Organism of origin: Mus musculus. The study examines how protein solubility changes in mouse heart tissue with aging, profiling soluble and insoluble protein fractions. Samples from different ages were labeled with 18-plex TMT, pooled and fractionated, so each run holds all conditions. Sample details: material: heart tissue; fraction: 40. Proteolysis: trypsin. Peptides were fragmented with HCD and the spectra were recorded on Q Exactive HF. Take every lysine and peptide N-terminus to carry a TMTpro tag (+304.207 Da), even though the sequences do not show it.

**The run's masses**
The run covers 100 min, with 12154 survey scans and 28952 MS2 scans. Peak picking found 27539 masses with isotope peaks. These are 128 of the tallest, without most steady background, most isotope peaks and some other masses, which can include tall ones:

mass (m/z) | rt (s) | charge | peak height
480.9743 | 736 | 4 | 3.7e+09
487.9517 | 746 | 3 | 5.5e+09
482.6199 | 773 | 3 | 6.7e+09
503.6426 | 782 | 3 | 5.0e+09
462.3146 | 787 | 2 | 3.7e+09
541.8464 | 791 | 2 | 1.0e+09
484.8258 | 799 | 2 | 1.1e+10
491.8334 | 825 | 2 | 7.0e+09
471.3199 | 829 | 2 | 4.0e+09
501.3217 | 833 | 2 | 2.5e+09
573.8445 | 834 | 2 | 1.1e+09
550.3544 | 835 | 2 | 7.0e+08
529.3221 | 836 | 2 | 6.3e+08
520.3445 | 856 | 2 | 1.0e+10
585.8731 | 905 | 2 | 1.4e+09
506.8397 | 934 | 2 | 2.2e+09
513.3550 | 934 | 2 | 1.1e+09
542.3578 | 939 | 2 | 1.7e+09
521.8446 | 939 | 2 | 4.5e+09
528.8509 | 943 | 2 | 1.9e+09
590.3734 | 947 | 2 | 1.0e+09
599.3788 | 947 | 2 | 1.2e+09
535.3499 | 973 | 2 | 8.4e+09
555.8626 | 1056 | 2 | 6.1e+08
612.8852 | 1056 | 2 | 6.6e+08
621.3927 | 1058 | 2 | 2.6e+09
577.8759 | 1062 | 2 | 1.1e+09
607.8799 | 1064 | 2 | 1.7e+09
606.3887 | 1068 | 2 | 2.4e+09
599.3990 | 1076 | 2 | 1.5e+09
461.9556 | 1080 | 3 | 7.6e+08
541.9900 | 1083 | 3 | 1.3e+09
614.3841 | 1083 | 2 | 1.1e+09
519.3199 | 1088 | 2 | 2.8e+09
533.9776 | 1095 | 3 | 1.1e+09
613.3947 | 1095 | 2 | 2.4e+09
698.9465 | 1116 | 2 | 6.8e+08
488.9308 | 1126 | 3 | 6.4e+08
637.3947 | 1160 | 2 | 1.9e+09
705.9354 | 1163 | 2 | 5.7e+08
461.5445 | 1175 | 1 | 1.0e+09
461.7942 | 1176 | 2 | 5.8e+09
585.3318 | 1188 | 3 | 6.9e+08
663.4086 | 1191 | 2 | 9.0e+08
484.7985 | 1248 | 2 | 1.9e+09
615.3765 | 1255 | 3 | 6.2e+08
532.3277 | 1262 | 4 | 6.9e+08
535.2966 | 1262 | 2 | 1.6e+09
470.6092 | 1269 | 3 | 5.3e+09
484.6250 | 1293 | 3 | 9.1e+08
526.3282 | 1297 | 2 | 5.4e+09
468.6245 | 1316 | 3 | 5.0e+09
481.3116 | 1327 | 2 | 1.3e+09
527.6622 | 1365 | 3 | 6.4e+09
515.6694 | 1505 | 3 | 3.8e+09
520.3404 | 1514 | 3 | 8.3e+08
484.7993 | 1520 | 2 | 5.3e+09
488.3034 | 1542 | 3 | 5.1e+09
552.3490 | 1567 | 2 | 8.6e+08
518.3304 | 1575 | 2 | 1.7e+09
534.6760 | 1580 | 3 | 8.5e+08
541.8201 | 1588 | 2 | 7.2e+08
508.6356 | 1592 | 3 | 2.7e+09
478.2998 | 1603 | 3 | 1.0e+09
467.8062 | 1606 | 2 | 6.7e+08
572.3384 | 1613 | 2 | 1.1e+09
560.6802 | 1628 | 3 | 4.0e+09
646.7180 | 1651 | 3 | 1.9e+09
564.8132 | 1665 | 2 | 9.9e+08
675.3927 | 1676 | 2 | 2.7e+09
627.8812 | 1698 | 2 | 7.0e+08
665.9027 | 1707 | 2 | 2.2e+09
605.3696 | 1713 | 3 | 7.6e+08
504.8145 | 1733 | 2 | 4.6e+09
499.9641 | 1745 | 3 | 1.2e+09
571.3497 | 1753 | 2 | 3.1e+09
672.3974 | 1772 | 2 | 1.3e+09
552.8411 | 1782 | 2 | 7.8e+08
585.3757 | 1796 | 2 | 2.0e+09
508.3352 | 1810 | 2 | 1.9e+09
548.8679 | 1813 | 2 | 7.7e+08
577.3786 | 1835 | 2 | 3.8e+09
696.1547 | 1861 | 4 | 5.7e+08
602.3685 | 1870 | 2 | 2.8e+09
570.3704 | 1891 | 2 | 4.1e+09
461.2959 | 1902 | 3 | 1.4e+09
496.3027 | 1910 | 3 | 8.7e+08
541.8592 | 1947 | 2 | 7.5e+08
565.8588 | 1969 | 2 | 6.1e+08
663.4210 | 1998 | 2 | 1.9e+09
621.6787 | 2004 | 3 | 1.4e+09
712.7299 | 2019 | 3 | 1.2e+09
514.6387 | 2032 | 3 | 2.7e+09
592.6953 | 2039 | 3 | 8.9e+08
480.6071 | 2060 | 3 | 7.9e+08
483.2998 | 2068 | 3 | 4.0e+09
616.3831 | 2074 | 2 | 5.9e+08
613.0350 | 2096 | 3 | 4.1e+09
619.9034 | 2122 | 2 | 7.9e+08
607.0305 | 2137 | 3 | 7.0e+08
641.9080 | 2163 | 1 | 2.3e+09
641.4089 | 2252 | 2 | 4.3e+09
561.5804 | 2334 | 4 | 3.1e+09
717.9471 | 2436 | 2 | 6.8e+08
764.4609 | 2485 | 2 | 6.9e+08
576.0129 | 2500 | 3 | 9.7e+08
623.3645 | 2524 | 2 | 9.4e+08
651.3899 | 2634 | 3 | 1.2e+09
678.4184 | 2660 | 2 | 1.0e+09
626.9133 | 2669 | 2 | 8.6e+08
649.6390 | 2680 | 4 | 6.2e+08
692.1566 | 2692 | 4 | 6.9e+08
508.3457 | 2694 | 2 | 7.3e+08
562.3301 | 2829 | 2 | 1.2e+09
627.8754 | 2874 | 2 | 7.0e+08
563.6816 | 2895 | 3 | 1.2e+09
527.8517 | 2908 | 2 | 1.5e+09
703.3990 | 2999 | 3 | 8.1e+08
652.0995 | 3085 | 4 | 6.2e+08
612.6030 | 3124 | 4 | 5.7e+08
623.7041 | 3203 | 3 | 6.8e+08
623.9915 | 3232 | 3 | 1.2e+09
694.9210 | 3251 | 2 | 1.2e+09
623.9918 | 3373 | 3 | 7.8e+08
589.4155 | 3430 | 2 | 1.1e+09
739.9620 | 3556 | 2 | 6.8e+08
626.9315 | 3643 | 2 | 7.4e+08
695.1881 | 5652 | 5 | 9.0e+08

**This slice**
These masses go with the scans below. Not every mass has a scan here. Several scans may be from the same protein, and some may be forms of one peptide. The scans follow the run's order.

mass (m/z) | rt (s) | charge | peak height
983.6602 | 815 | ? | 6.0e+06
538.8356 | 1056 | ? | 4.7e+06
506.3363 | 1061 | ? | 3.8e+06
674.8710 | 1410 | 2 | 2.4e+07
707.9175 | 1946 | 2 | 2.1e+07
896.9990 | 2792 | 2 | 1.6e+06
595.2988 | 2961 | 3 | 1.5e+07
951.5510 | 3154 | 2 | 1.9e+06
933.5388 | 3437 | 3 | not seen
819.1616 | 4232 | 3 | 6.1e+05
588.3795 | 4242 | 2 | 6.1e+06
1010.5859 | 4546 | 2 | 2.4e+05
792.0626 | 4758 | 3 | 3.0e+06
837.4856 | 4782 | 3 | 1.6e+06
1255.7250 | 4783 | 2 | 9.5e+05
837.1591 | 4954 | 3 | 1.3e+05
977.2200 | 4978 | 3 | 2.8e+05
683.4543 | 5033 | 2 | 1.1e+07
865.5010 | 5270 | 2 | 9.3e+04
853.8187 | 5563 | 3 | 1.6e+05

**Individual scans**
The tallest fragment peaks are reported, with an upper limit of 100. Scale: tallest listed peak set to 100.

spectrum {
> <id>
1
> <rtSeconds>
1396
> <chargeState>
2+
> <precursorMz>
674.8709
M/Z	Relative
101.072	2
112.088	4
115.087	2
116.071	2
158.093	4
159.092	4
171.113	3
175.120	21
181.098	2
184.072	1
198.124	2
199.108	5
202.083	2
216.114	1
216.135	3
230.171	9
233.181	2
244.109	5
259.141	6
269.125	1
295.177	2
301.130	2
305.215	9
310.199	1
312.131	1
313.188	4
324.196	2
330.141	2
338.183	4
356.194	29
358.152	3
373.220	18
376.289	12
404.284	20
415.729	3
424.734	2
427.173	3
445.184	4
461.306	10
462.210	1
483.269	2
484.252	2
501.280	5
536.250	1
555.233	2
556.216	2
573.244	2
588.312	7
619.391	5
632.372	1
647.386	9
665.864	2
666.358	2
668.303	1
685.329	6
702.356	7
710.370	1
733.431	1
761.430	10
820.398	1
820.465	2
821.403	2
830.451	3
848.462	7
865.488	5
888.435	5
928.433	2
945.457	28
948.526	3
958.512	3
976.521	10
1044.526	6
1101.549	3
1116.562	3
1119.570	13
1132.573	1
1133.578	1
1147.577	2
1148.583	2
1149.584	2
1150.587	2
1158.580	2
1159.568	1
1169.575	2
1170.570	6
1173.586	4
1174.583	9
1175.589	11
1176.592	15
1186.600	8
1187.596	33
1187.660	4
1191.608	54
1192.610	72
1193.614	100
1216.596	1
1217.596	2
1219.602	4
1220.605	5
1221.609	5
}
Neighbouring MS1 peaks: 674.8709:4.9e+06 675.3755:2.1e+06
Ranked matches:
1. VGWNSQPTR | near certain
Source protein: Isobutyryl-CoA dehydrogenase, mitochondrial (Acad8, Q9D7B6)
Fragment matches:
m/z 101.072: imm. Q
m/z 112.088: imm. R-NH3
m/z 158.093: y1-NH3
m/z 159.092: imm. W
m/z 175.120: y1
m/z 259.141: y2-NH3
m/z 305.215: tag ion
m/z 312.131: internal NSQ-H2O
m/z 330.141: internal NSQ
m/z 356.194: y3-NH3
m/z 358.152: internal GWN
m/z 373.220: y3
m/z 376.289: a1
m/z 404.284: b1
m/z 445.184: internal GWNS
m/z 461.306: b2
m/z 483.269: y4-H2O
m/z 484.252: y4-NH3
m/z 501.280: y4
m/z 588.312: y5
m/z 619.391: a3
m/z 647.386: b3
m/z 665.864: parent-H2O++
m/z 666.358: parent-NH3++
m/z 685.329: y6-NH3
m/z 702.356: y6
m/z 733.431: a4
m/z 761.430: b4
m/z 820.465: a5
m/z 830.451: b5-H2O
m/z 848.462: b5
m/z 888.435: y7
m/z 928.433: y8-NH3
m/z 945.457: y8
m/z 948.526: a6
m/z 958.512: b6-H2O
m/z 976.521: b6

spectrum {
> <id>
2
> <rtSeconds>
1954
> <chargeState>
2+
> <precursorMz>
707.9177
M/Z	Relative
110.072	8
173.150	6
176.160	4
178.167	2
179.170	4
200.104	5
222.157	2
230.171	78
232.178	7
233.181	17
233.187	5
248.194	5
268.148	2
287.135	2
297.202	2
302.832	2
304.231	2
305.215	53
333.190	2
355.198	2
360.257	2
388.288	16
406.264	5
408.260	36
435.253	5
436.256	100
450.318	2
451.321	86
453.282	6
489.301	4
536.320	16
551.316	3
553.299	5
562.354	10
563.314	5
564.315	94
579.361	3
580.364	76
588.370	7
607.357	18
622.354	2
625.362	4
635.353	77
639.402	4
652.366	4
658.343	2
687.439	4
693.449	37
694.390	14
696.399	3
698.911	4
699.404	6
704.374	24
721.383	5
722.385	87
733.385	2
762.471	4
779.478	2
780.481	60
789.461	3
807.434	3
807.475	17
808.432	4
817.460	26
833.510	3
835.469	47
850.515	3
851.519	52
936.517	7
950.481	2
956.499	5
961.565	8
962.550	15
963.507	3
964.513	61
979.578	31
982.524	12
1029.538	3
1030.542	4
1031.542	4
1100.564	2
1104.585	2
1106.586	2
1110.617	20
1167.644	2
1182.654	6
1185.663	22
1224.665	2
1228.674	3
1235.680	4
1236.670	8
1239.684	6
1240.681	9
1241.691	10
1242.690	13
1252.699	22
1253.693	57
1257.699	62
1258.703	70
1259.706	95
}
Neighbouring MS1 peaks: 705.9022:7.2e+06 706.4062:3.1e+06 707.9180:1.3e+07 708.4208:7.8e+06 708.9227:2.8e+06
Ranked matches:
1. MQASIEK | near certain
Source protein: Nucleophosmin (Npm1, Q61937)
Fragment matches:
m/z 200.104: internal QA
m/z 287.135: internal QAS
m/z 305.215: tag ion
m/z 408.260: a1
m/z 436.256: b1
m/z 451.321: y1
m/z 536.320: a2
m/z 562.354: y2-H2O
m/z 564.315: b2
m/z 580.364: y2
m/z 607.357: a3
m/z 635.353: b3
m/z 693.449: y3
m/z 694.390: a4
m/z 698.911: parent-H2O++
m/z 699.404: parent-NH3++
m/z 704.374: b4-H2O
m/z 722.385: b4
m/z 762.471: y4-H2O
m/z 780.481: y4
m/z 807.475: a5
m/z 817.460: b5-H2O
m/z 833.510: y5-H2O
m/z 835.469: b5
m/z 851.519: y5
m/z 936.517: a6
m/z 961.565: y6-H2O
m/z 962.550: y6-NH3
m/z 964.513: b6
m/z 979.578: y6

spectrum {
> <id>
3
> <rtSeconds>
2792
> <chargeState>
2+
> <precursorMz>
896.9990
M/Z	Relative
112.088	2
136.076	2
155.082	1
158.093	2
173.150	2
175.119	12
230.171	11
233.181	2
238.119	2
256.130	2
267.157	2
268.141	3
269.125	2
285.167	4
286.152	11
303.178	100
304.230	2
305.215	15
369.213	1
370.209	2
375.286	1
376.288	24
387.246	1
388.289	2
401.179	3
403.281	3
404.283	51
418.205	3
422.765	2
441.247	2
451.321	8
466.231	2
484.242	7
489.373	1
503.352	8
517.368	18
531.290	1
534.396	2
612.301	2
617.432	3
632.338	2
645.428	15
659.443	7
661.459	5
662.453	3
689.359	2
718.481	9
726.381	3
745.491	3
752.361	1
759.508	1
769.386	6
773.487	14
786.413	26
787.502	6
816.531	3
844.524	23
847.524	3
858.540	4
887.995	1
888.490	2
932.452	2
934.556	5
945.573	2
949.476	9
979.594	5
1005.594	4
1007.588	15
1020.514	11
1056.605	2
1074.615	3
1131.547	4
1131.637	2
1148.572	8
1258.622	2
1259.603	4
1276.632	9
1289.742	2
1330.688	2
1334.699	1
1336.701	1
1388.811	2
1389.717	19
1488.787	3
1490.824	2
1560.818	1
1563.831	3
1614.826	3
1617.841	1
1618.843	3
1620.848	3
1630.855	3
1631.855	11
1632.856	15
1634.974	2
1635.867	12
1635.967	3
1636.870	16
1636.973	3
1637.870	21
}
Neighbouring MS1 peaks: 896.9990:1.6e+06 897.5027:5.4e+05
Ranked matches:
1. VLQQAYPGTIDQR | near certain
Source protein: Ankyrin repeat and SOCS box protein 2 (Asb2, Q8K0L0)
Fragment matches:
m/z 112.088: imm. R-NH3
m/z 136.076: imm. Y
m/z 155.082: internal PG
m/z 158.093: y1-NH3
m/z 175.119: y1
m/z 238.119: internal PGT-H2O
m/z 256.130: internal PGT
m/z 285.167: y2-H2O
m/z 286.152: y2-NH3
m/z 303.178: y2
m/z 305.215: tag ion
m/z 369.213: internal PGTI
m/z 370.209: internal LQQ
m/z 376.288: a1
m/z 401.179: y3-NH3
m/z 404.283: b1
m/z 418.205: y3
m/z 441.247: internal LQQA
m/z 484.242: internal PGTID
m/z 489.373: a2
m/z 517.368: b2
m/z 531.290: y4
m/z 612.301: internal PGTIDQ
m/z 617.432: a3
m/z 632.338: y5
m/z 645.428: b3
m/z 689.359: y6
m/z 745.491: a4
m/z 769.386: y7-NH3
m/z 773.487: b4
m/z 786.413: y7
m/z 816.531: a5
m/z 844.524: b5
m/z 887.995: parent-H2O++
m/z 888.490: parent-NH3++
m/z 932.452: y8-NH3
m/z 949.476: y8
m/z 979.594: a6
m/z 1007.588: b6
m/z 1020.514: y9
m/z 1131.547: y10-NH3
m/z 1148.572: y10
m/z 1258.622: y11-H2O
m/z 1259.603: y11-NH3
m/z 1276.632: y11
m/z 1389.717: y12
m/z 1490.824: b11

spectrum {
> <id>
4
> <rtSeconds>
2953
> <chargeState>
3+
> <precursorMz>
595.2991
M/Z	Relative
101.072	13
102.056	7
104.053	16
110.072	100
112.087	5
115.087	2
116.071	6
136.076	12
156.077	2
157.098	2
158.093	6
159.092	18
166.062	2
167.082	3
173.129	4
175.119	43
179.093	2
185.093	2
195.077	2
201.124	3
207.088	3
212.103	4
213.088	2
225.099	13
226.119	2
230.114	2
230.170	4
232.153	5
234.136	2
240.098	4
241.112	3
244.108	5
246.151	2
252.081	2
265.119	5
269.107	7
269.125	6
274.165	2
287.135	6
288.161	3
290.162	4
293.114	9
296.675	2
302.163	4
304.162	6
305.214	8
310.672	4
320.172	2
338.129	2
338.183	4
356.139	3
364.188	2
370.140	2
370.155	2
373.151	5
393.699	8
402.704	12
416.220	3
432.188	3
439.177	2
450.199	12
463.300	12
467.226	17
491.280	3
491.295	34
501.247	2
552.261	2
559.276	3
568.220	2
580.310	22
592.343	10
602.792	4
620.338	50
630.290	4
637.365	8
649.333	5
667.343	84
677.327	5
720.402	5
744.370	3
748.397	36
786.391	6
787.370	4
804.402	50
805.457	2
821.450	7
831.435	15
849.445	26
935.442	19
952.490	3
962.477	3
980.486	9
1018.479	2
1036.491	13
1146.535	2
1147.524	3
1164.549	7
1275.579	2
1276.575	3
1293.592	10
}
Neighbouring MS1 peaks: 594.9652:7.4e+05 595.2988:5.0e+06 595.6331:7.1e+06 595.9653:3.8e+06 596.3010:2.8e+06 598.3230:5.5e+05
Ranked matches:
1. WEQTMHSIYER | near certain
Source protein: Malonyl-CoA-acyl carrier protein transacylase, mitochondrial (Mcat, Q8R3F5)
Fragment matches:
m/z 101.072: imm. Q
m/z 102.056: imm. E
m/z 104.053: imm. M
m/z 110.072: imm. H
m/z 112.087: imm. R-NH3
m/z 136.076: imm. Y
m/z 158.093: y1-NH3
m/z 159.092: imm. W
m/z 173.129: internal SI-CO
m/z 175.119: y1
m/z 201.124: internal SI
m/z 207.088: internal HS-H2O
m/z 212.103: internal QT-H2O
m/z 225.099: internal HS
m/z 230.114: internal QT
m/z 241.112: internal MH-CO
m/z 265.119: internal YE-CO
m/z 269.107: internal MH
m/z 287.135: y2-NH3
m/z 293.114: internal YE
m/z 304.162: y2
m/z 305.214: tag ion
m/z 320.172: internal HSI-H2O
m/z 338.129: internal MHS-H2O
m/z 338.183: internal HSI
m/z 356.139: internal MHS
m/z 364.188: internal SIY
m/z 370.155: internal TMH
m/z 393.699: y6-H2O++
m/z 402.704: y6++
m/z 450.199: y3-NH3
m/z 463.300: a1
m/z 467.226: y3
m/z 491.295: b1
m/z 501.247: internal HSIY
m/z 559.276: b6++
m/z 580.310: y4
m/z 592.343: a2
m/z 602.792: b7++
m/z 620.338: b2
m/z 649.333: y5-H2O
m/z 667.343: y5
m/z 720.402: a3
m/z 748.397: b3
m/z 786.391: y6-H2O
m/z 787.370: y6-NH3
m/z 804.402: y6
m/z 821.450: a4
m/z 831.435: b4-H2O
m/z 849.445: b4
m/z 935.442: y7
m/z 952.490: a5
m/z 962.477: b5-H2O
m/z 980.486: b5
m/z 1018.479: y8-H2O
m/z 1036.491: y8
m/z 1146.535: y9-H2O
m/z 1147.524: y9-NH3
m/z 1164.549: y9
m/z 1275.579: y10-H2O
m/z 1276.575: y10-NH3
m/z 1293.592: y10

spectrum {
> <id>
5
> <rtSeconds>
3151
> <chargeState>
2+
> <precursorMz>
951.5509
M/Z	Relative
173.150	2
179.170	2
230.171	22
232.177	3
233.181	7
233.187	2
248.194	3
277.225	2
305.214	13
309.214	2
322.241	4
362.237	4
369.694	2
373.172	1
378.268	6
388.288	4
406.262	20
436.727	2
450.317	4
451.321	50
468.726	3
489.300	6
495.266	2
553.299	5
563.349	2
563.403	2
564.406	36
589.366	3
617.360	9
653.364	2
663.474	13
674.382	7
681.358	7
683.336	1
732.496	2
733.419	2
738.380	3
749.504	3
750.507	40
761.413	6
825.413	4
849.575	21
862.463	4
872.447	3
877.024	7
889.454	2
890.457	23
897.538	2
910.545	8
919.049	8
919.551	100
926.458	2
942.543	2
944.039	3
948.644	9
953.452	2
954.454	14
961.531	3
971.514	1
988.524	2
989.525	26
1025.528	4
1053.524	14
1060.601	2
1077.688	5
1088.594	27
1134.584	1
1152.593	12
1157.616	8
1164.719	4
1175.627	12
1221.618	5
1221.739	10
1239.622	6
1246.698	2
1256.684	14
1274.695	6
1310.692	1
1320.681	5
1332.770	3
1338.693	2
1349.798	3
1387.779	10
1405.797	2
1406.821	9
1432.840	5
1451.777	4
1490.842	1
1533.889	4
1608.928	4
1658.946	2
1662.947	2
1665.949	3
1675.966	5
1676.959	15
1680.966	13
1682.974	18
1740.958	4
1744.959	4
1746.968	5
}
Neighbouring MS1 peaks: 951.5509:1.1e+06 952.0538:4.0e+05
Ranked matches:
1. TM[Oxidation]QGSEVVSVLK | near certain
Source protein: Programmed cell death 6-interacting protein (Pdcd6ip, Q9WU78)
Fragment matches:
m/z 305.214: tag ion
m/z 373.172: internal GSEV
m/z 378.268: a1
m/z 406.262: b1
m/z 451.321: y1
m/z 489.300: b2-CH4SO
m/z 553.299: b2
m/z 564.406: y2
m/z 617.360: b3-CH4SO
m/z 653.364: a3
m/z 663.474: y3
m/z 674.382: b4-CH4SO
m/z 681.358: b3
m/z 732.496: y4-H2O
m/z 738.380: b4
m/z 750.507: y4
m/z 761.413: b5-CH4SO
m/z 825.413: b5
m/z 849.575: y5
m/z 890.457: b6-CH4SO
m/z 919.551: parent-CH4SO++
m/z 926.458: a6
m/z 942.543: parent-H2O++
m/z 948.644: y6
m/z 954.454: b6
m/z 989.525: b7-CH4SO
m/z 1025.528: a7
m/z 1053.524: b7
m/z 1077.688: y7
m/z 1088.594: b8-CH4SO
m/z 1134.584: b8-H2O
m/z 1152.593: b8
m/z 1164.719: y8
m/z 1175.627: b9-CH4SO
m/z 1221.618: b9-H2O
m/z 1221.739: y9
m/z 1239.622: b9
m/z 1274.695: b10-CH4SO
m/z 1310.692: a10
m/z 1320.681: b10-H2O
m/z 1332.770: y10-NH3
m/z 1338.693: b10
m/z 1349.798: y10
m/z 1387.779: b11-CH4SO
m/z 1432.840: y11-CH4SO
m/z 1451.777: b11

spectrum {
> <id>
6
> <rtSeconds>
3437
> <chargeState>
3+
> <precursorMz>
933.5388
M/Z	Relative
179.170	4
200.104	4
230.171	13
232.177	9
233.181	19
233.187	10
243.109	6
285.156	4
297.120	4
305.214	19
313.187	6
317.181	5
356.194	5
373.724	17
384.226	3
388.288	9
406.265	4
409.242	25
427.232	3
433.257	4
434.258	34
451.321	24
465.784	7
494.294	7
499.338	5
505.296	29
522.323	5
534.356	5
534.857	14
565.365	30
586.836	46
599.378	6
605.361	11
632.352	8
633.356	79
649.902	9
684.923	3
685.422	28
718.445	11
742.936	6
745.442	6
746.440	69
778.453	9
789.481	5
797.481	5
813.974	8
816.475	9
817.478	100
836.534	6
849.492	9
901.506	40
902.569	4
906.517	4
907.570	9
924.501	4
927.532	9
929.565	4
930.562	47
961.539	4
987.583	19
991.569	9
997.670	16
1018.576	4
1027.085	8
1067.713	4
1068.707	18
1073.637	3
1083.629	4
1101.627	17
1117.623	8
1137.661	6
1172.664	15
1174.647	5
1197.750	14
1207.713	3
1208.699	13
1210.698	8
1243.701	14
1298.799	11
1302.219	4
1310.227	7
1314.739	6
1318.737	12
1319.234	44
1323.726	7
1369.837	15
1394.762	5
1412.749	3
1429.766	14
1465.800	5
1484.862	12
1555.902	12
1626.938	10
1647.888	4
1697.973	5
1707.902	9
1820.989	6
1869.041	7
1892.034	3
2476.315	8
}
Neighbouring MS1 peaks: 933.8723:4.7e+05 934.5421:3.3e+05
Ranked matches:
1. EAQLALGNAAADATEAKNK | near certain
Source protein: Laminin subunit gamma-1 (Lamc1, P02468)
Fragment matches:
m/z 200.104: internal AQ
m/z 243.109: internal GNA
m/z 285.156: internal LGN
m/z 305.214: tag ion
m/z 313.187: internal AQL
m/z 356.194: internal ALGN
m/z 384.226: internal AQLA
m/z 406.265: a1
m/z 434.258: b1
m/z 451.321: y1
m/z 499.338: y3++
m/z 505.296: b2
m/z 534.857: y4++
m/z 565.365: y2
m/z 599.378: y5++
m/z 605.361: a3
m/z 633.356: b3
m/z 649.902: y6++
m/z 685.422: y7++
m/z 718.445: a4
m/z 742.936: y8++
m/z 746.440: b4
m/z 778.453: y9++
m/z 789.481: a5
m/z 813.974: y10++
m/z 817.478: b5
m/z 849.492: y11++
m/z 902.569: a6
m/z 906.517: y12++
m/z 927.532: parent-H2O+++
m/z 930.562: b6
m/z 987.583: b7
m/z 991.569: y14++
m/z 997.670: y3
m/z 1018.576: y15-NH3++
m/z 1027.085: y15++
m/z 1068.707: y4
m/z 1073.637: a8
m/z 1083.629: y16++
m/z 1101.627: b8
m/z 1117.623: b17++
m/z 1172.664: b9
m/z 1174.647: b18++
m/z 1197.750: y5
m/z 1243.701: b10
m/z 1298.799: y6
m/z 1314.739: b11
m/z 1369.837: y7
m/z 1412.749: b12-NH3
m/z 1429.766: b12
m/z 1484.862: y8
m/z 1555.902: y9
m/z 1626.938: y10
m/z 1697.973: y11
m/z 1869.041: y13

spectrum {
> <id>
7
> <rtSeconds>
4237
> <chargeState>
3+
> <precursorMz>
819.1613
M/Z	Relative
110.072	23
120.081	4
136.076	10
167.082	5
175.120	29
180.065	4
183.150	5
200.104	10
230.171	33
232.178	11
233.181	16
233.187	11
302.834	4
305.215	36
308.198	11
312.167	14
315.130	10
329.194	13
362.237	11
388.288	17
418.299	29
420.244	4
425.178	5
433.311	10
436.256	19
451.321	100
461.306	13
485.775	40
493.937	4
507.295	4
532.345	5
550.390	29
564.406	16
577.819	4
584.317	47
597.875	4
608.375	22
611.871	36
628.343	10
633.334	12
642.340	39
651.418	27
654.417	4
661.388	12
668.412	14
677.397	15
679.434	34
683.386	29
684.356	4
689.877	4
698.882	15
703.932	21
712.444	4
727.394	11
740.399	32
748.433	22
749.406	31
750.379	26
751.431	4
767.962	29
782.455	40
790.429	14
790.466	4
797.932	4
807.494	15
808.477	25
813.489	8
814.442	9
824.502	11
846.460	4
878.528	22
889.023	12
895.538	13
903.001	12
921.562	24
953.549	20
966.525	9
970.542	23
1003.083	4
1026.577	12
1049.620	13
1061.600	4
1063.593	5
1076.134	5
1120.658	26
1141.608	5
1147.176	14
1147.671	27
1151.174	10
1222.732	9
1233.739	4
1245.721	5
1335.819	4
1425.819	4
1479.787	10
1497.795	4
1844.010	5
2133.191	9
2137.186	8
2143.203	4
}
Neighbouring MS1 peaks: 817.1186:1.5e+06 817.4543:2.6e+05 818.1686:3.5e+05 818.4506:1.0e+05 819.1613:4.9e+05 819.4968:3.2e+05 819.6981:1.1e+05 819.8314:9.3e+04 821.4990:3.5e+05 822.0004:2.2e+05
Ranked matches:
1. LNEEKIAQLEEVK | near certain
Source protein: ATP synthase peripheral stalk subunit b, mitochondrial (Atp5pb, Q9CQQ7)
Fragment matches:
m/z 305.215: tag ion
m/z 418.299: b1
m/z 433.311: y1-H2O
m/z 451.321: y1
m/z 532.345: b2
m/z 550.390: y2
m/z 608.375: y8-H2O++
m/z 611.871: b5++
m/z 661.388: b3
m/z 668.412: b6++
m/z 679.434: y3
m/z 703.932: b7++
m/z 767.962: b8++
m/z 790.429: b4
m/z 790.466: y4-H2O
m/z 808.477: y4
m/z 813.489: parent-NH3+++
m/z 824.502: b9++
m/z 889.023: b10++
m/z 921.562: y5
m/z 953.549: b11++
m/z 1003.083: b12++
m/z 1049.620: y6
m/z 1120.658: y7
m/z 1222.732: b5
m/z 1233.739: y8
m/z 1335.819: b6

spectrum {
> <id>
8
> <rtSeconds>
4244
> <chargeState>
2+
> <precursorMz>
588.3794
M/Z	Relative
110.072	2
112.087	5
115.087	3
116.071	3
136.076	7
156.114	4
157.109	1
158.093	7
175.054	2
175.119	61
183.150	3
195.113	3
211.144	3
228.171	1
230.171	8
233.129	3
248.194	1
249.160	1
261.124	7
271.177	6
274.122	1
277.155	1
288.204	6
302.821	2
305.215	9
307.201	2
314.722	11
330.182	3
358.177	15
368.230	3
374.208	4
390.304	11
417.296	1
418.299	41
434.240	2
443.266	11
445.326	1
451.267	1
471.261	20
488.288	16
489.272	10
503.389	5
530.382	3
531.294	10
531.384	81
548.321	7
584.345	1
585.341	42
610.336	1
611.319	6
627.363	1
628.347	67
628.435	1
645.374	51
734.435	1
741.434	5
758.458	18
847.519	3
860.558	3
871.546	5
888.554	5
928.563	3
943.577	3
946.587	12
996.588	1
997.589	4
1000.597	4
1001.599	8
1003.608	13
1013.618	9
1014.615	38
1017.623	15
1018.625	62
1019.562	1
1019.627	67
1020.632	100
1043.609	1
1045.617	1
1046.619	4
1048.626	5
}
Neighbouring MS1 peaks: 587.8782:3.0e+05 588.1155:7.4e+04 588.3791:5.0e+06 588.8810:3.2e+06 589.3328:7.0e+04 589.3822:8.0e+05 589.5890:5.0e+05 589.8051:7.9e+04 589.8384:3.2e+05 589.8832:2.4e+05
Ranked matches:
1. LLPPYLR | near certain
Source protein: Nicotinamide phosphoribosyltransferase (Nampt, Q99KQ4)
Fragment matches:
m/z 112.087: imm. R-NH3
m/z 136.076: imm. Y
m/z 157.109: y1-H2O
m/z 158.093: y1-NH3
m/z 175.119: y1
m/z 183.150: internal LP-CO
m/z 195.113: internal PP
m/z 211.144: internal LP
m/z 233.129: internal PY-CO
m/z 249.160: internal YL-CO
m/z 261.124: internal PY
m/z 271.177: y2-NH3
m/z 277.155: internal YL
m/z 288.204: y2
m/z 305.215: tag ion
m/z 358.177: internal PPY
m/z 374.208: internal PYL
m/z 390.304: a1
m/z 418.299: b1
m/z 434.240: y3-NH3
m/z 451.267: y3
m/z 471.261: internal LPPY
m/z 503.389: a2
m/z 531.294: y4-NH3
m/z 531.384: b2
m/z 548.321: y4
m/z 628.347: y5-NH3
m/z 628.435: b3
m/z 645.374: y5
m/z 741.434: y6-NH3
m/z 758.458: y6
m/z 860.558: a5
m/z 888.554: b5

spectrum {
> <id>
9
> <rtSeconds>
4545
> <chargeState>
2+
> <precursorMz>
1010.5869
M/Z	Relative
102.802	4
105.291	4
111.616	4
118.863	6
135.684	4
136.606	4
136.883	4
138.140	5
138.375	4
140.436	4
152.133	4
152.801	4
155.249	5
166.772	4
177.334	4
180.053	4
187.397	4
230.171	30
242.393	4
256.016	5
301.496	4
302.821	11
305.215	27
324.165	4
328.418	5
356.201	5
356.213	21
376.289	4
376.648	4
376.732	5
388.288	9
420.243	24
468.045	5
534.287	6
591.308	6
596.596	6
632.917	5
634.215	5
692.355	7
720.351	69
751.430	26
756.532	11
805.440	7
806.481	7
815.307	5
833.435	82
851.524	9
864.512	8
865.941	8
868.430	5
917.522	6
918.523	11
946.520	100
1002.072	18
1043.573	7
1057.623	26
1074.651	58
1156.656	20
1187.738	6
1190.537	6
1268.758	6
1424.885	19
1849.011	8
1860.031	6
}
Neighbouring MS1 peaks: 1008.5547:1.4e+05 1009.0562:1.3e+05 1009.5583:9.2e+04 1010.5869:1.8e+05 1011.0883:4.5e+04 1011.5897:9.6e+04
Ranked matches:
1. DNGELLPILKGEN | near certain
Source protein: Glutaredoxin-3 (Glrx3, Q9CQM9)
Fragment matches:
m/z 305.215: tag ion
m/z 420.243: b1
m/z 534.287: b2
m/z 591.308: b3
m/z 692.355: a4
m/z 720.351: b4
m/z 751.430: y4
m/z 756.532: internal PILK
m/z 805.440: a5
m/z 833.435: b5
m/z 851.524: b10++
m/z 864.512: y5
m/z 918.523: a6
m/z 946.520: b6
m/z 1002.072: parent-NH3++
m/z 1043.573: b7
m/z 1057.623: y7-NH3
m/z 1074.651: y7
m/z 1156.656: b8
m/z 1187.738: y8

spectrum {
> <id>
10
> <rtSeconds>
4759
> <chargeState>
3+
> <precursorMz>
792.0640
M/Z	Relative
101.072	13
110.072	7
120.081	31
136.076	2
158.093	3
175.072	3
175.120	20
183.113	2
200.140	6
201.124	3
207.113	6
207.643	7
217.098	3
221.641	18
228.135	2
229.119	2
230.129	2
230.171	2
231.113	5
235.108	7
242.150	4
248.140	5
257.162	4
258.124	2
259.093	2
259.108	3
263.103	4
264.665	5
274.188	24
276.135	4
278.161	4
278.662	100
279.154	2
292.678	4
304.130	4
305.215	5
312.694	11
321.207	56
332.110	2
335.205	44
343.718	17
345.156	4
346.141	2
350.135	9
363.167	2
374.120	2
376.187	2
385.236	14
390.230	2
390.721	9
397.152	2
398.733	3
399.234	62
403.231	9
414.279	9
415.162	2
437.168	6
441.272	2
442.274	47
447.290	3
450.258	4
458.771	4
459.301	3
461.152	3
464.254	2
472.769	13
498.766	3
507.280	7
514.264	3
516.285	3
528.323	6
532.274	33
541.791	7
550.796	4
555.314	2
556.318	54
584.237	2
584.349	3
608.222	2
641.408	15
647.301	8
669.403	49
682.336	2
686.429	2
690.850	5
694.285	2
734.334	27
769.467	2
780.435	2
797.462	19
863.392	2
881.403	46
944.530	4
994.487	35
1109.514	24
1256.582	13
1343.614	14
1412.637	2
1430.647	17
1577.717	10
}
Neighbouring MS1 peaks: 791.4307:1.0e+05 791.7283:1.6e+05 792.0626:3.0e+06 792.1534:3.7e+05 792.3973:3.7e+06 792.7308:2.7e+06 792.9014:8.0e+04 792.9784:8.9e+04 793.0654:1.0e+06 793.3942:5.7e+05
Ranked matches:
1. HNIQFSSFDIFSDEEVR | near certain
Source protein: Glutaredoxin-3 (Glrx3, Q9CQM9)
Fragment matches:
m/z 101.072: imm. Q
m/z 110.072: imm. H
m/z 120.081: imm. F
m/z 158.093: y1-NH3
m/z 175.072: internal SS
m/z 175.120: y1
m/z 200.140: internal NI-CO
m/z 201.124: internal DI-CO
m/z 207.113: internal FS-CO
m/z 217.098: internal FS-H2O
m/z 221.641: b1++
m/z 228.135: internal NI
m/z 229.119: internal DI
m/z 235.108: internal FS
m/z 242.150: internal IQ
m/z 248.140: internal QF-CO
m/z 257.162: y2-NH3
m/z 258.124: y4-NH3++
m/z 259.093: internal EE
m/z 263.103: internal FD
m/z 274.188: y2
m/z 276.135: internal QF
m/z 278.662: b2++
m/z 305.215: tag ion
m/z 332.110: internal SDE
m/z 335.205: b3++
m/z 345.156: internal QFS-H2O
m/z 350.135: internal SFD
m/z 363.167: internal QFS
m/z 374.120: internal DEE
m/z 376.187: internal FDI
m/z 390.230: b4-H2O++
m/z 390.721: b4-NH3++
m/z 399.234: b4++
m/z 403.231: y3
m/z 414.279: a1
m/z 437.168: internal SSFD
m/z 442.274: b1
m/z 461.152: internal SDEE
m/z 464.254: b5-NH3++
m/z 472.769: b5++
m/z 507.280: b6-H2O++
m/z 514.264: y4-H2O
m/z 516.285: b6++
m/z 528.323: a2
m/z 532.274: y4
m/z 550.796: b7-H2O++
m/z 556.318: b2
m/z 641.408: a3
m/z 647.301: y5
m/z 669.403: b3
m/z 682.336: b9-NH3++
m/z 690.850: b9++
m/z 734.334: y6
m/z 769.467: a4
m/z 780.435: b4-NH3
m/z 797.462: b4
m/z 863.392: y7-H2O
m/z 881.403: y7
m/z 944.530: b5
m/z 994.487: y8
m/z 1109.514: y9
m/z 1256.582: y10
m/z 1343.614: y11
m/z 1412.637: y12-H2O
m/z 1430.647: y12
m/z 1577.717: y13

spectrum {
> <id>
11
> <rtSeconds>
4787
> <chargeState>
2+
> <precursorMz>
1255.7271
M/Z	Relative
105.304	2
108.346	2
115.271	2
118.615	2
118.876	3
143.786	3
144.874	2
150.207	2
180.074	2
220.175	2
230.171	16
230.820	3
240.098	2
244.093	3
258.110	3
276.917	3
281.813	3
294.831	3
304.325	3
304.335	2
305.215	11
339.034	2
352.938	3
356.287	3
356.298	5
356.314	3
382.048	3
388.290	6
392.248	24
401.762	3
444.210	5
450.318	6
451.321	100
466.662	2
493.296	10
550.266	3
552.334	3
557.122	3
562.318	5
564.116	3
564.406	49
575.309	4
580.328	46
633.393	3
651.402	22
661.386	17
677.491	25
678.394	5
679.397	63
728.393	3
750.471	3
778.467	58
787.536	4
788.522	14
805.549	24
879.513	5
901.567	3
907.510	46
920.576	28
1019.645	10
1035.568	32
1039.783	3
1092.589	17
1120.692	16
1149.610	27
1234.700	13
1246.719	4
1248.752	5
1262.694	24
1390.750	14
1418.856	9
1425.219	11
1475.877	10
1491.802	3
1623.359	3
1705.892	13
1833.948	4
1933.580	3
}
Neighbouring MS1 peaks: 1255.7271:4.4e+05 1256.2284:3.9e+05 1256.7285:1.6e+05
Ranked matches:
1. STSVVEQGGIQTVDQLIK | near certain
Source protein: Programmed cell death 6-interacting protein (Pdcd6ip, Q9WU78)
Fragment matches:
m/z 240.098: internal EQ-H2O
m/z 244.093: internal DQ
m/z 258.110: internal EQ
m/z 305.215: tag ion
m/z 392.248: b1
m/z 444.210: internal QTVD
m/z 451.321: y1
m/z 493.296: b2
m/z 552.334: a3
m/z 562.318: b3-H2O
m/z 564.406: y2
m/z 580.328: b3
m/z 651.402: a4
m/z 661.386: b4-H2O
m/z 677.491: y3
m/z 679.397: b4
m/z 750.471: a5
m/z 778.467: b5
m/z 787.536: y4-H2O
m/z 788.522: y4-NH3
m/z 805.549: y4
m/z 879.513: a6
m/z 907.510: b6
m/z 920.576: y5
m/z 1019.645: y6
m/z 1035.568: b7
m/z 1092.589: b8
m/z 1120.692: y7
m/z 1149.610: b9
m/z 1234.700: a10
m/z 1246.719: parent-H2O++
m/z 1248.752: y8
m/z 1262.694: b10
m/z 1390.750: b11
m/z 1418.856: y10
m/z 1475.877: y11
m/z 1491.802: b12
m/z 1705.892: b14
m/z 1833.948: b15

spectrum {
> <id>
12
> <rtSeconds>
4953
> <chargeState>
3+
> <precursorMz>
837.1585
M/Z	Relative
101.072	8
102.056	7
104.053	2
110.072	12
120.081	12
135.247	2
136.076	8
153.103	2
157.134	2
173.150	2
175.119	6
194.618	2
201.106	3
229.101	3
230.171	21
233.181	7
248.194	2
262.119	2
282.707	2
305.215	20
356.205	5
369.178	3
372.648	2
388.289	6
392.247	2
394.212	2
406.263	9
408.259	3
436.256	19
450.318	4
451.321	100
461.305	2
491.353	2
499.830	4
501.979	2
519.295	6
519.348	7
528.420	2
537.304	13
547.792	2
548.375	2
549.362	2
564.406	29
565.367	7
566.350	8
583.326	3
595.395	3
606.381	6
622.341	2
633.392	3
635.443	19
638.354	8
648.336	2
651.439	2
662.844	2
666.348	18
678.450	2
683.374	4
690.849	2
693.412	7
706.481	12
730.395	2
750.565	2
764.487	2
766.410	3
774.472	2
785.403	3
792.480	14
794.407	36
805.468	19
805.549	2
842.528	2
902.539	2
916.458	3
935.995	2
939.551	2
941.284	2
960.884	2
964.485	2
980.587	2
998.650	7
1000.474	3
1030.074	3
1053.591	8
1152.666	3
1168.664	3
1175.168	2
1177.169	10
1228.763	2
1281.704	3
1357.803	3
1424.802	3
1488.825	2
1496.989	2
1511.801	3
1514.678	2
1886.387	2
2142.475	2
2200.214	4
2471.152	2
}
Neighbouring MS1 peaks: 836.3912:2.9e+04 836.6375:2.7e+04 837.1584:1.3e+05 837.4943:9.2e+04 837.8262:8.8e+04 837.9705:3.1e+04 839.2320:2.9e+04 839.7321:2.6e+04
Ranked matches:
1. TLSSVFNVEMVKDK | near certain
Source protein: ATP synthase mitochondrial F1 complex assembly factor 1 (Atpaf1, Q811I0)
Fragment matches:
m/z 102.056: imm. E
m/z 104.053: imm. M
m/z 120.081: imm. F
m/z 305.215: tag ion
m/z 406.263: b1
m/z 451.321: y1
m/z 491.353: a2
m/z 499.830: y3++
m/z 519.348: b2
m/z 549.362: y4++
m/z 566.350: y2
m/z 606.381: b3
m/z 693.412: b4
m/z 764.487: a5
m/z 774.472: b5-H2O
m/z 792.480: b5
m/z 939.551: b6
m/z 998.650: y3
m/z 1030.074: b13++
m/z 1053.591: b7
m/z 1152.666: b8
m/z 1228.763: y5
m/z 1281.704: b9
m/z 1357.803: y6
m/z 1511.801: b11

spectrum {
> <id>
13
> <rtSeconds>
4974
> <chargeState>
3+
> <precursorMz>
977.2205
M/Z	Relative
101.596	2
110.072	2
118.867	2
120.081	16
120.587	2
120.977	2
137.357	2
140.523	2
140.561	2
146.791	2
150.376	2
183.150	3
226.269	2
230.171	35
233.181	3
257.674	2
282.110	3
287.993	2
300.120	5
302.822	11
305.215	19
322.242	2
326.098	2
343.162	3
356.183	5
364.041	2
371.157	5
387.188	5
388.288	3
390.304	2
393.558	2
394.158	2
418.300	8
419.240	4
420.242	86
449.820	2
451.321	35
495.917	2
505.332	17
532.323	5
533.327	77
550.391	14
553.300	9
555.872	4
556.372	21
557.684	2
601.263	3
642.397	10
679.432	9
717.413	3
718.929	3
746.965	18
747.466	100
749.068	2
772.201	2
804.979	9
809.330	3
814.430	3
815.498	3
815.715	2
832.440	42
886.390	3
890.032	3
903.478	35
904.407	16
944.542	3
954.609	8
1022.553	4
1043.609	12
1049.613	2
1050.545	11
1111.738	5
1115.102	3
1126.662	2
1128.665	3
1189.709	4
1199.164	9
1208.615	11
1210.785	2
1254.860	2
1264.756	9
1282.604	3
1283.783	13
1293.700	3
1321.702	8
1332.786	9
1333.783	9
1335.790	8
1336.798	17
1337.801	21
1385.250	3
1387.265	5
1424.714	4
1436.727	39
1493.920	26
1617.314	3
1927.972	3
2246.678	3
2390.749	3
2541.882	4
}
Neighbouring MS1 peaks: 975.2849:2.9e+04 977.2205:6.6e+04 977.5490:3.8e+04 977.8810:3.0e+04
Ranked matches:
1. DIPSDAFTGLDPLGDKEVK | near certain
Source protein: Disabled homolog 2 (Dab2, P98078)
Fragment matches:
m/z 120.081: imm. F
m/z 282.110: internal PSD-H2O
m/z 300.120: internal PSD
m/z 305.215: tag ion
m/z 371.157: internal PSDA
m/z 387.188: internal TGLD
m/z 420.242: b1
m/z 451.321: y1
m/z 505.332: a2
m/z 533.327: b2
m/z 550.391: y2
m/z 556.372: y4++
m/z 642.397: y6++
m/z 679.432: y3
m/z 717.413: b4
m/z 747.466: y8++
m/z 804.979: y9++
m/z 814.430: b5-H2O
m/z 815.498: internal PLGDK
m/z 832.440: b5
m/z 890.032: y11++
m/z 903.478: b6
m/z 944.542: internal PLGDKE
m/z 1022.553: a7
m/z 1049.613: y14++
m/z 1050.545: b7
m/z 1111.738: y4
m/z 1199.164: y17++
m/z 1208.615: b9
m/z 1283.783: y6
m/z 1293.700: a10
m/z 1321.702: b10
m/z 1436.727: b11
m/z 1493.920: y8

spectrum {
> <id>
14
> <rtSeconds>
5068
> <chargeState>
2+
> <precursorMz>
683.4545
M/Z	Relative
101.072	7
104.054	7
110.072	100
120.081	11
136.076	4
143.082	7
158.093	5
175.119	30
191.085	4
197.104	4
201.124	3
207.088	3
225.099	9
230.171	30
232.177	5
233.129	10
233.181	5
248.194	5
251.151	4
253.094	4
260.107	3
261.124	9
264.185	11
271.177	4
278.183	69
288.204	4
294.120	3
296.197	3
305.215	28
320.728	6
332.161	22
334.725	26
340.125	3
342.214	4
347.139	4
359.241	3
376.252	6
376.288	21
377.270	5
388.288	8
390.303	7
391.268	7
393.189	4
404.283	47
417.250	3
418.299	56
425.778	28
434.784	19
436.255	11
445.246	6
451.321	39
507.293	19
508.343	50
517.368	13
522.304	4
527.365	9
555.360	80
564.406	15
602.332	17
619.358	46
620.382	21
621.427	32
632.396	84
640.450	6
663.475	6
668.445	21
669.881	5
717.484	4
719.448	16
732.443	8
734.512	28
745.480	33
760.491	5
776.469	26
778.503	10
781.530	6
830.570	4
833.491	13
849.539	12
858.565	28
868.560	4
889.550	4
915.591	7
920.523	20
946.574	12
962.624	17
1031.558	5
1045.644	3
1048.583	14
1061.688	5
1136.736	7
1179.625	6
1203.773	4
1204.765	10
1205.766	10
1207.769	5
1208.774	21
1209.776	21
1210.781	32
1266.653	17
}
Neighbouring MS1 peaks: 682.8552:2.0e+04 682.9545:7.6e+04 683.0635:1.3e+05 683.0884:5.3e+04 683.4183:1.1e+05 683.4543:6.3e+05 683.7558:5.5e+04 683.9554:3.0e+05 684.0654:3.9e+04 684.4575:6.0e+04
Ranked matches:
1. VLDILGK | near certain
Source protein: Nicotinamide phosphoribosyltransferase (Nampt, Q99KQ4)
Fragment matches:
m/z 305.215: tag ion
m/z 376.288: a1
m/z 404.283: b1
m/z 451.321: y1
m/z 508.343: y2
m/z 517.368: b2
m/z 621.427: y3
m/z 632.396: b3
m/z 717.484: y4-NH3
m/z 734.512: y4
m/z 745.480: b4
m/z 830.570: a5
m/z 849.539: y5
m/z 858.565: b5
m/z 915.591: b6
m/z 962.624: y6

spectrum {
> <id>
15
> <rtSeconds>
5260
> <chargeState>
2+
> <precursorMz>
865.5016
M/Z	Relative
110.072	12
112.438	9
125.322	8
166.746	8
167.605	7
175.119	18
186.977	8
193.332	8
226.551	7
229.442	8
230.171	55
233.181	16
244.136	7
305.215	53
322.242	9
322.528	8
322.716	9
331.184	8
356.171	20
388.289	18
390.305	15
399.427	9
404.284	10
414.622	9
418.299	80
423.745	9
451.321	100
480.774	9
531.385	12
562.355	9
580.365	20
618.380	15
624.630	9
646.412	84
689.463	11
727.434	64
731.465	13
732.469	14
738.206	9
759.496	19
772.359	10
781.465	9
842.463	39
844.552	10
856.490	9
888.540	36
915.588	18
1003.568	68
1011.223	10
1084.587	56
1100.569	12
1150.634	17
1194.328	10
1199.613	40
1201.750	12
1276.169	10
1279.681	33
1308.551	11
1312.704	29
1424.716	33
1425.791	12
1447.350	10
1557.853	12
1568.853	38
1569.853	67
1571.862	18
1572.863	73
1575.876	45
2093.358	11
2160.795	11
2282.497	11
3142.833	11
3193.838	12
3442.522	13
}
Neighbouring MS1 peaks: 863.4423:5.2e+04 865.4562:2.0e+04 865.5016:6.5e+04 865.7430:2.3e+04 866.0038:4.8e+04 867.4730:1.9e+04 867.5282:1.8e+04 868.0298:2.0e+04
Ranked matches:
1. ILDLEDFEK | near certain
Source protein: Disheveled-associated activator of morphogenesis 2 (Daam2, Q80U19)
Fragment matches:
m/z 305.215: tag ion
m/z 390.305: a1
m/z 418.299: b1
m/z 451.321: y1
m/z 531.385: b2
m/z 562.355: y2-H2O
m/z 580.365: y2
m/z 646.412: b3
m/z 727.434: y3
m/z 759.496: b4
m/z 842.463: y4
m/z 856.490: parent-H2O++
m/z 888.540: b5
m/z 1003.568: b6
m/z 1084.587: y6
m/z 1150.634: b7
m/z 1199.613: y7
m/z 1279.681: b8
m/z 1312.704: y8

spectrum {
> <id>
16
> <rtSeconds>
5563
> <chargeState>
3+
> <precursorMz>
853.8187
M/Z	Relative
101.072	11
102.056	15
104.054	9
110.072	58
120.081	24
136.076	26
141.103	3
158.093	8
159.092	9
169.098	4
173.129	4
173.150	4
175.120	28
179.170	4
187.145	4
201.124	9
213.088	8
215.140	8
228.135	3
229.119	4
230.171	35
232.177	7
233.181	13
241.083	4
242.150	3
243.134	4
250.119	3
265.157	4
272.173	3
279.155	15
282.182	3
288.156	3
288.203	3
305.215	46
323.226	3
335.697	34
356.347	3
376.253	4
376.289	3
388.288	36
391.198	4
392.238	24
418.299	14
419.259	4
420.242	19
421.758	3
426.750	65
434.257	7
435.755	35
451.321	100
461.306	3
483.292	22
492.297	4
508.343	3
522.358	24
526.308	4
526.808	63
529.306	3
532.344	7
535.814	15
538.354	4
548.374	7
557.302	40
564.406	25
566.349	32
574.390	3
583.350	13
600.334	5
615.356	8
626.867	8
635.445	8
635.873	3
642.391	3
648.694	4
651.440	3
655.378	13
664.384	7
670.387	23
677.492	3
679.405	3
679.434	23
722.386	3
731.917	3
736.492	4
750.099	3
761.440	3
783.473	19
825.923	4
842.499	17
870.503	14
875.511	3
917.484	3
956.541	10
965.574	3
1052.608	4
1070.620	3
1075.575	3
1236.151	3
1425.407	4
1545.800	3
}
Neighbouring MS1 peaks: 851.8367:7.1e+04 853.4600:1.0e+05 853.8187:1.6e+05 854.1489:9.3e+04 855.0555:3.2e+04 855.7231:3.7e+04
Ranked matches:
1. DHLLSISLSGYINYLDK | near certain
Source protein: WD repeat-containing protein 1 (Wdr1, O88342)
Fragment matches:
m/z 110.072: imm. H
m/z 136.076: imm. Y
m/z 173.129: internal LS-CO
m/z 201.124: internal LS
m/z 228.135: internal IN
m/z 229.119: internal LD
m/z 279.155: b2++
m/z 288.156: internal SIS
m/z 305.215: tag ion
m/z 335.697: b3++
m/z 391.198: internal YIN
m/z 392.238: b4++
m/z 420.242: b1
m/z 426.750: b5-H2O++
m/z 435.755: b5++
m/z 451.321: y1
m/z 483.292: b6-H2O++
m/z 492.297: b6++
m/z 526.308: y6-H2O++
m/z 526.808: b7-H2O++
m/z 529.306: a2
m/z 535.814: b7++
m/z 557.302: b2
m/z 566.349: y2
m/z 583.350: b8-H2O++
m/z 626.867: b9-H2O++
m/z 635.873: b9++
m/z 642.391: a3
m/z 655.378: b10-H2O++
m/z 664.384: b10++
m/z 670.387: b3
m/z 679.434: y3
m/z 783.473: b4
m/z 842.499: y4
m/z 870.503: b5
m/z 956.541: y5
m/z 965.574: b6-H2O
m/z 1052.608: b7-H2O
m/z 1070.620: b7

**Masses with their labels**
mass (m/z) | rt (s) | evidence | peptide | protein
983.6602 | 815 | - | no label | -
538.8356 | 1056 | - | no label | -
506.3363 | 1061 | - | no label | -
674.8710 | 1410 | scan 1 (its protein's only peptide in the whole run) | VGWNSQPTR | Acad8 (rests on one peptide)
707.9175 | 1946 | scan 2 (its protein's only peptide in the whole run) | MQASIEK | Npm1 (rests on one peptide)
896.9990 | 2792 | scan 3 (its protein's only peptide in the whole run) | VLQQAYPGTIDQR | Asb2 (rests on one peptide)
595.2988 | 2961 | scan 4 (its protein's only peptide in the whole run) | WEQTMHSIYER | Mcat (rests on one peptide)
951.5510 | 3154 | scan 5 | TM[Oxidation]QGSEVVSVLK | Pdcd6ip
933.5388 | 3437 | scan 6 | EAQLALGNAAADATEAKNK | Lamc1
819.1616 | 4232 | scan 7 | LNEEKIAQLEEVK | Atp5pb
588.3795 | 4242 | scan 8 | LLPPYLR | Nampt
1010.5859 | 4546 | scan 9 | DNGELLPILKGEN | Glrx3
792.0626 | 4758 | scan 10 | HNIQFSSFDIFSDEEVR | Glrx3
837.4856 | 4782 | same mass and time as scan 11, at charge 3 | STSVVEQGGIQTVDQLIK | Pdcd6ip
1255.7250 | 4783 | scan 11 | STSVVEQGGIQTVDQLIK | Pdcd6ip
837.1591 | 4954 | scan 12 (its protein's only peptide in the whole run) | TLSSVFNVEMVKDK | Atpaf1 (rests on one peptide)
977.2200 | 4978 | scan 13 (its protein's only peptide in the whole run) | DIPSDAFTGLDPLGDKEVK | Dab2 (rests on one peptide)
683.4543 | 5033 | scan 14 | VLDILGK | Nampt
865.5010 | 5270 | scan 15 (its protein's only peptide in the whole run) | ILDLEDFEK | Daam2 (rests on one peptide)
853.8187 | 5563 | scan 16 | DHLLSISLSGYINYLDK | Wdr1

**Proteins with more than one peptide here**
- Scans 5 and 11: 2 peptides of Programmed cell death 6-interacting protein (Pdcd6ip, Q9WU78). These scans cover residues 421-438 and 542-553 of its 869 residues.
- Scans 8 and 14: 2 peptides of Nicotinamide phosphoribosyltransferase (Nampt, Q99KQ4). These scans cover residues 324-330 and 343-349 of its 491 residues.
- Scans 9 and 10: 2 peptides of Glutaredoxin-3 (Glrx3, Q9CQM9). These scans cover residues 174-190 and 325-337 of its 337 residues.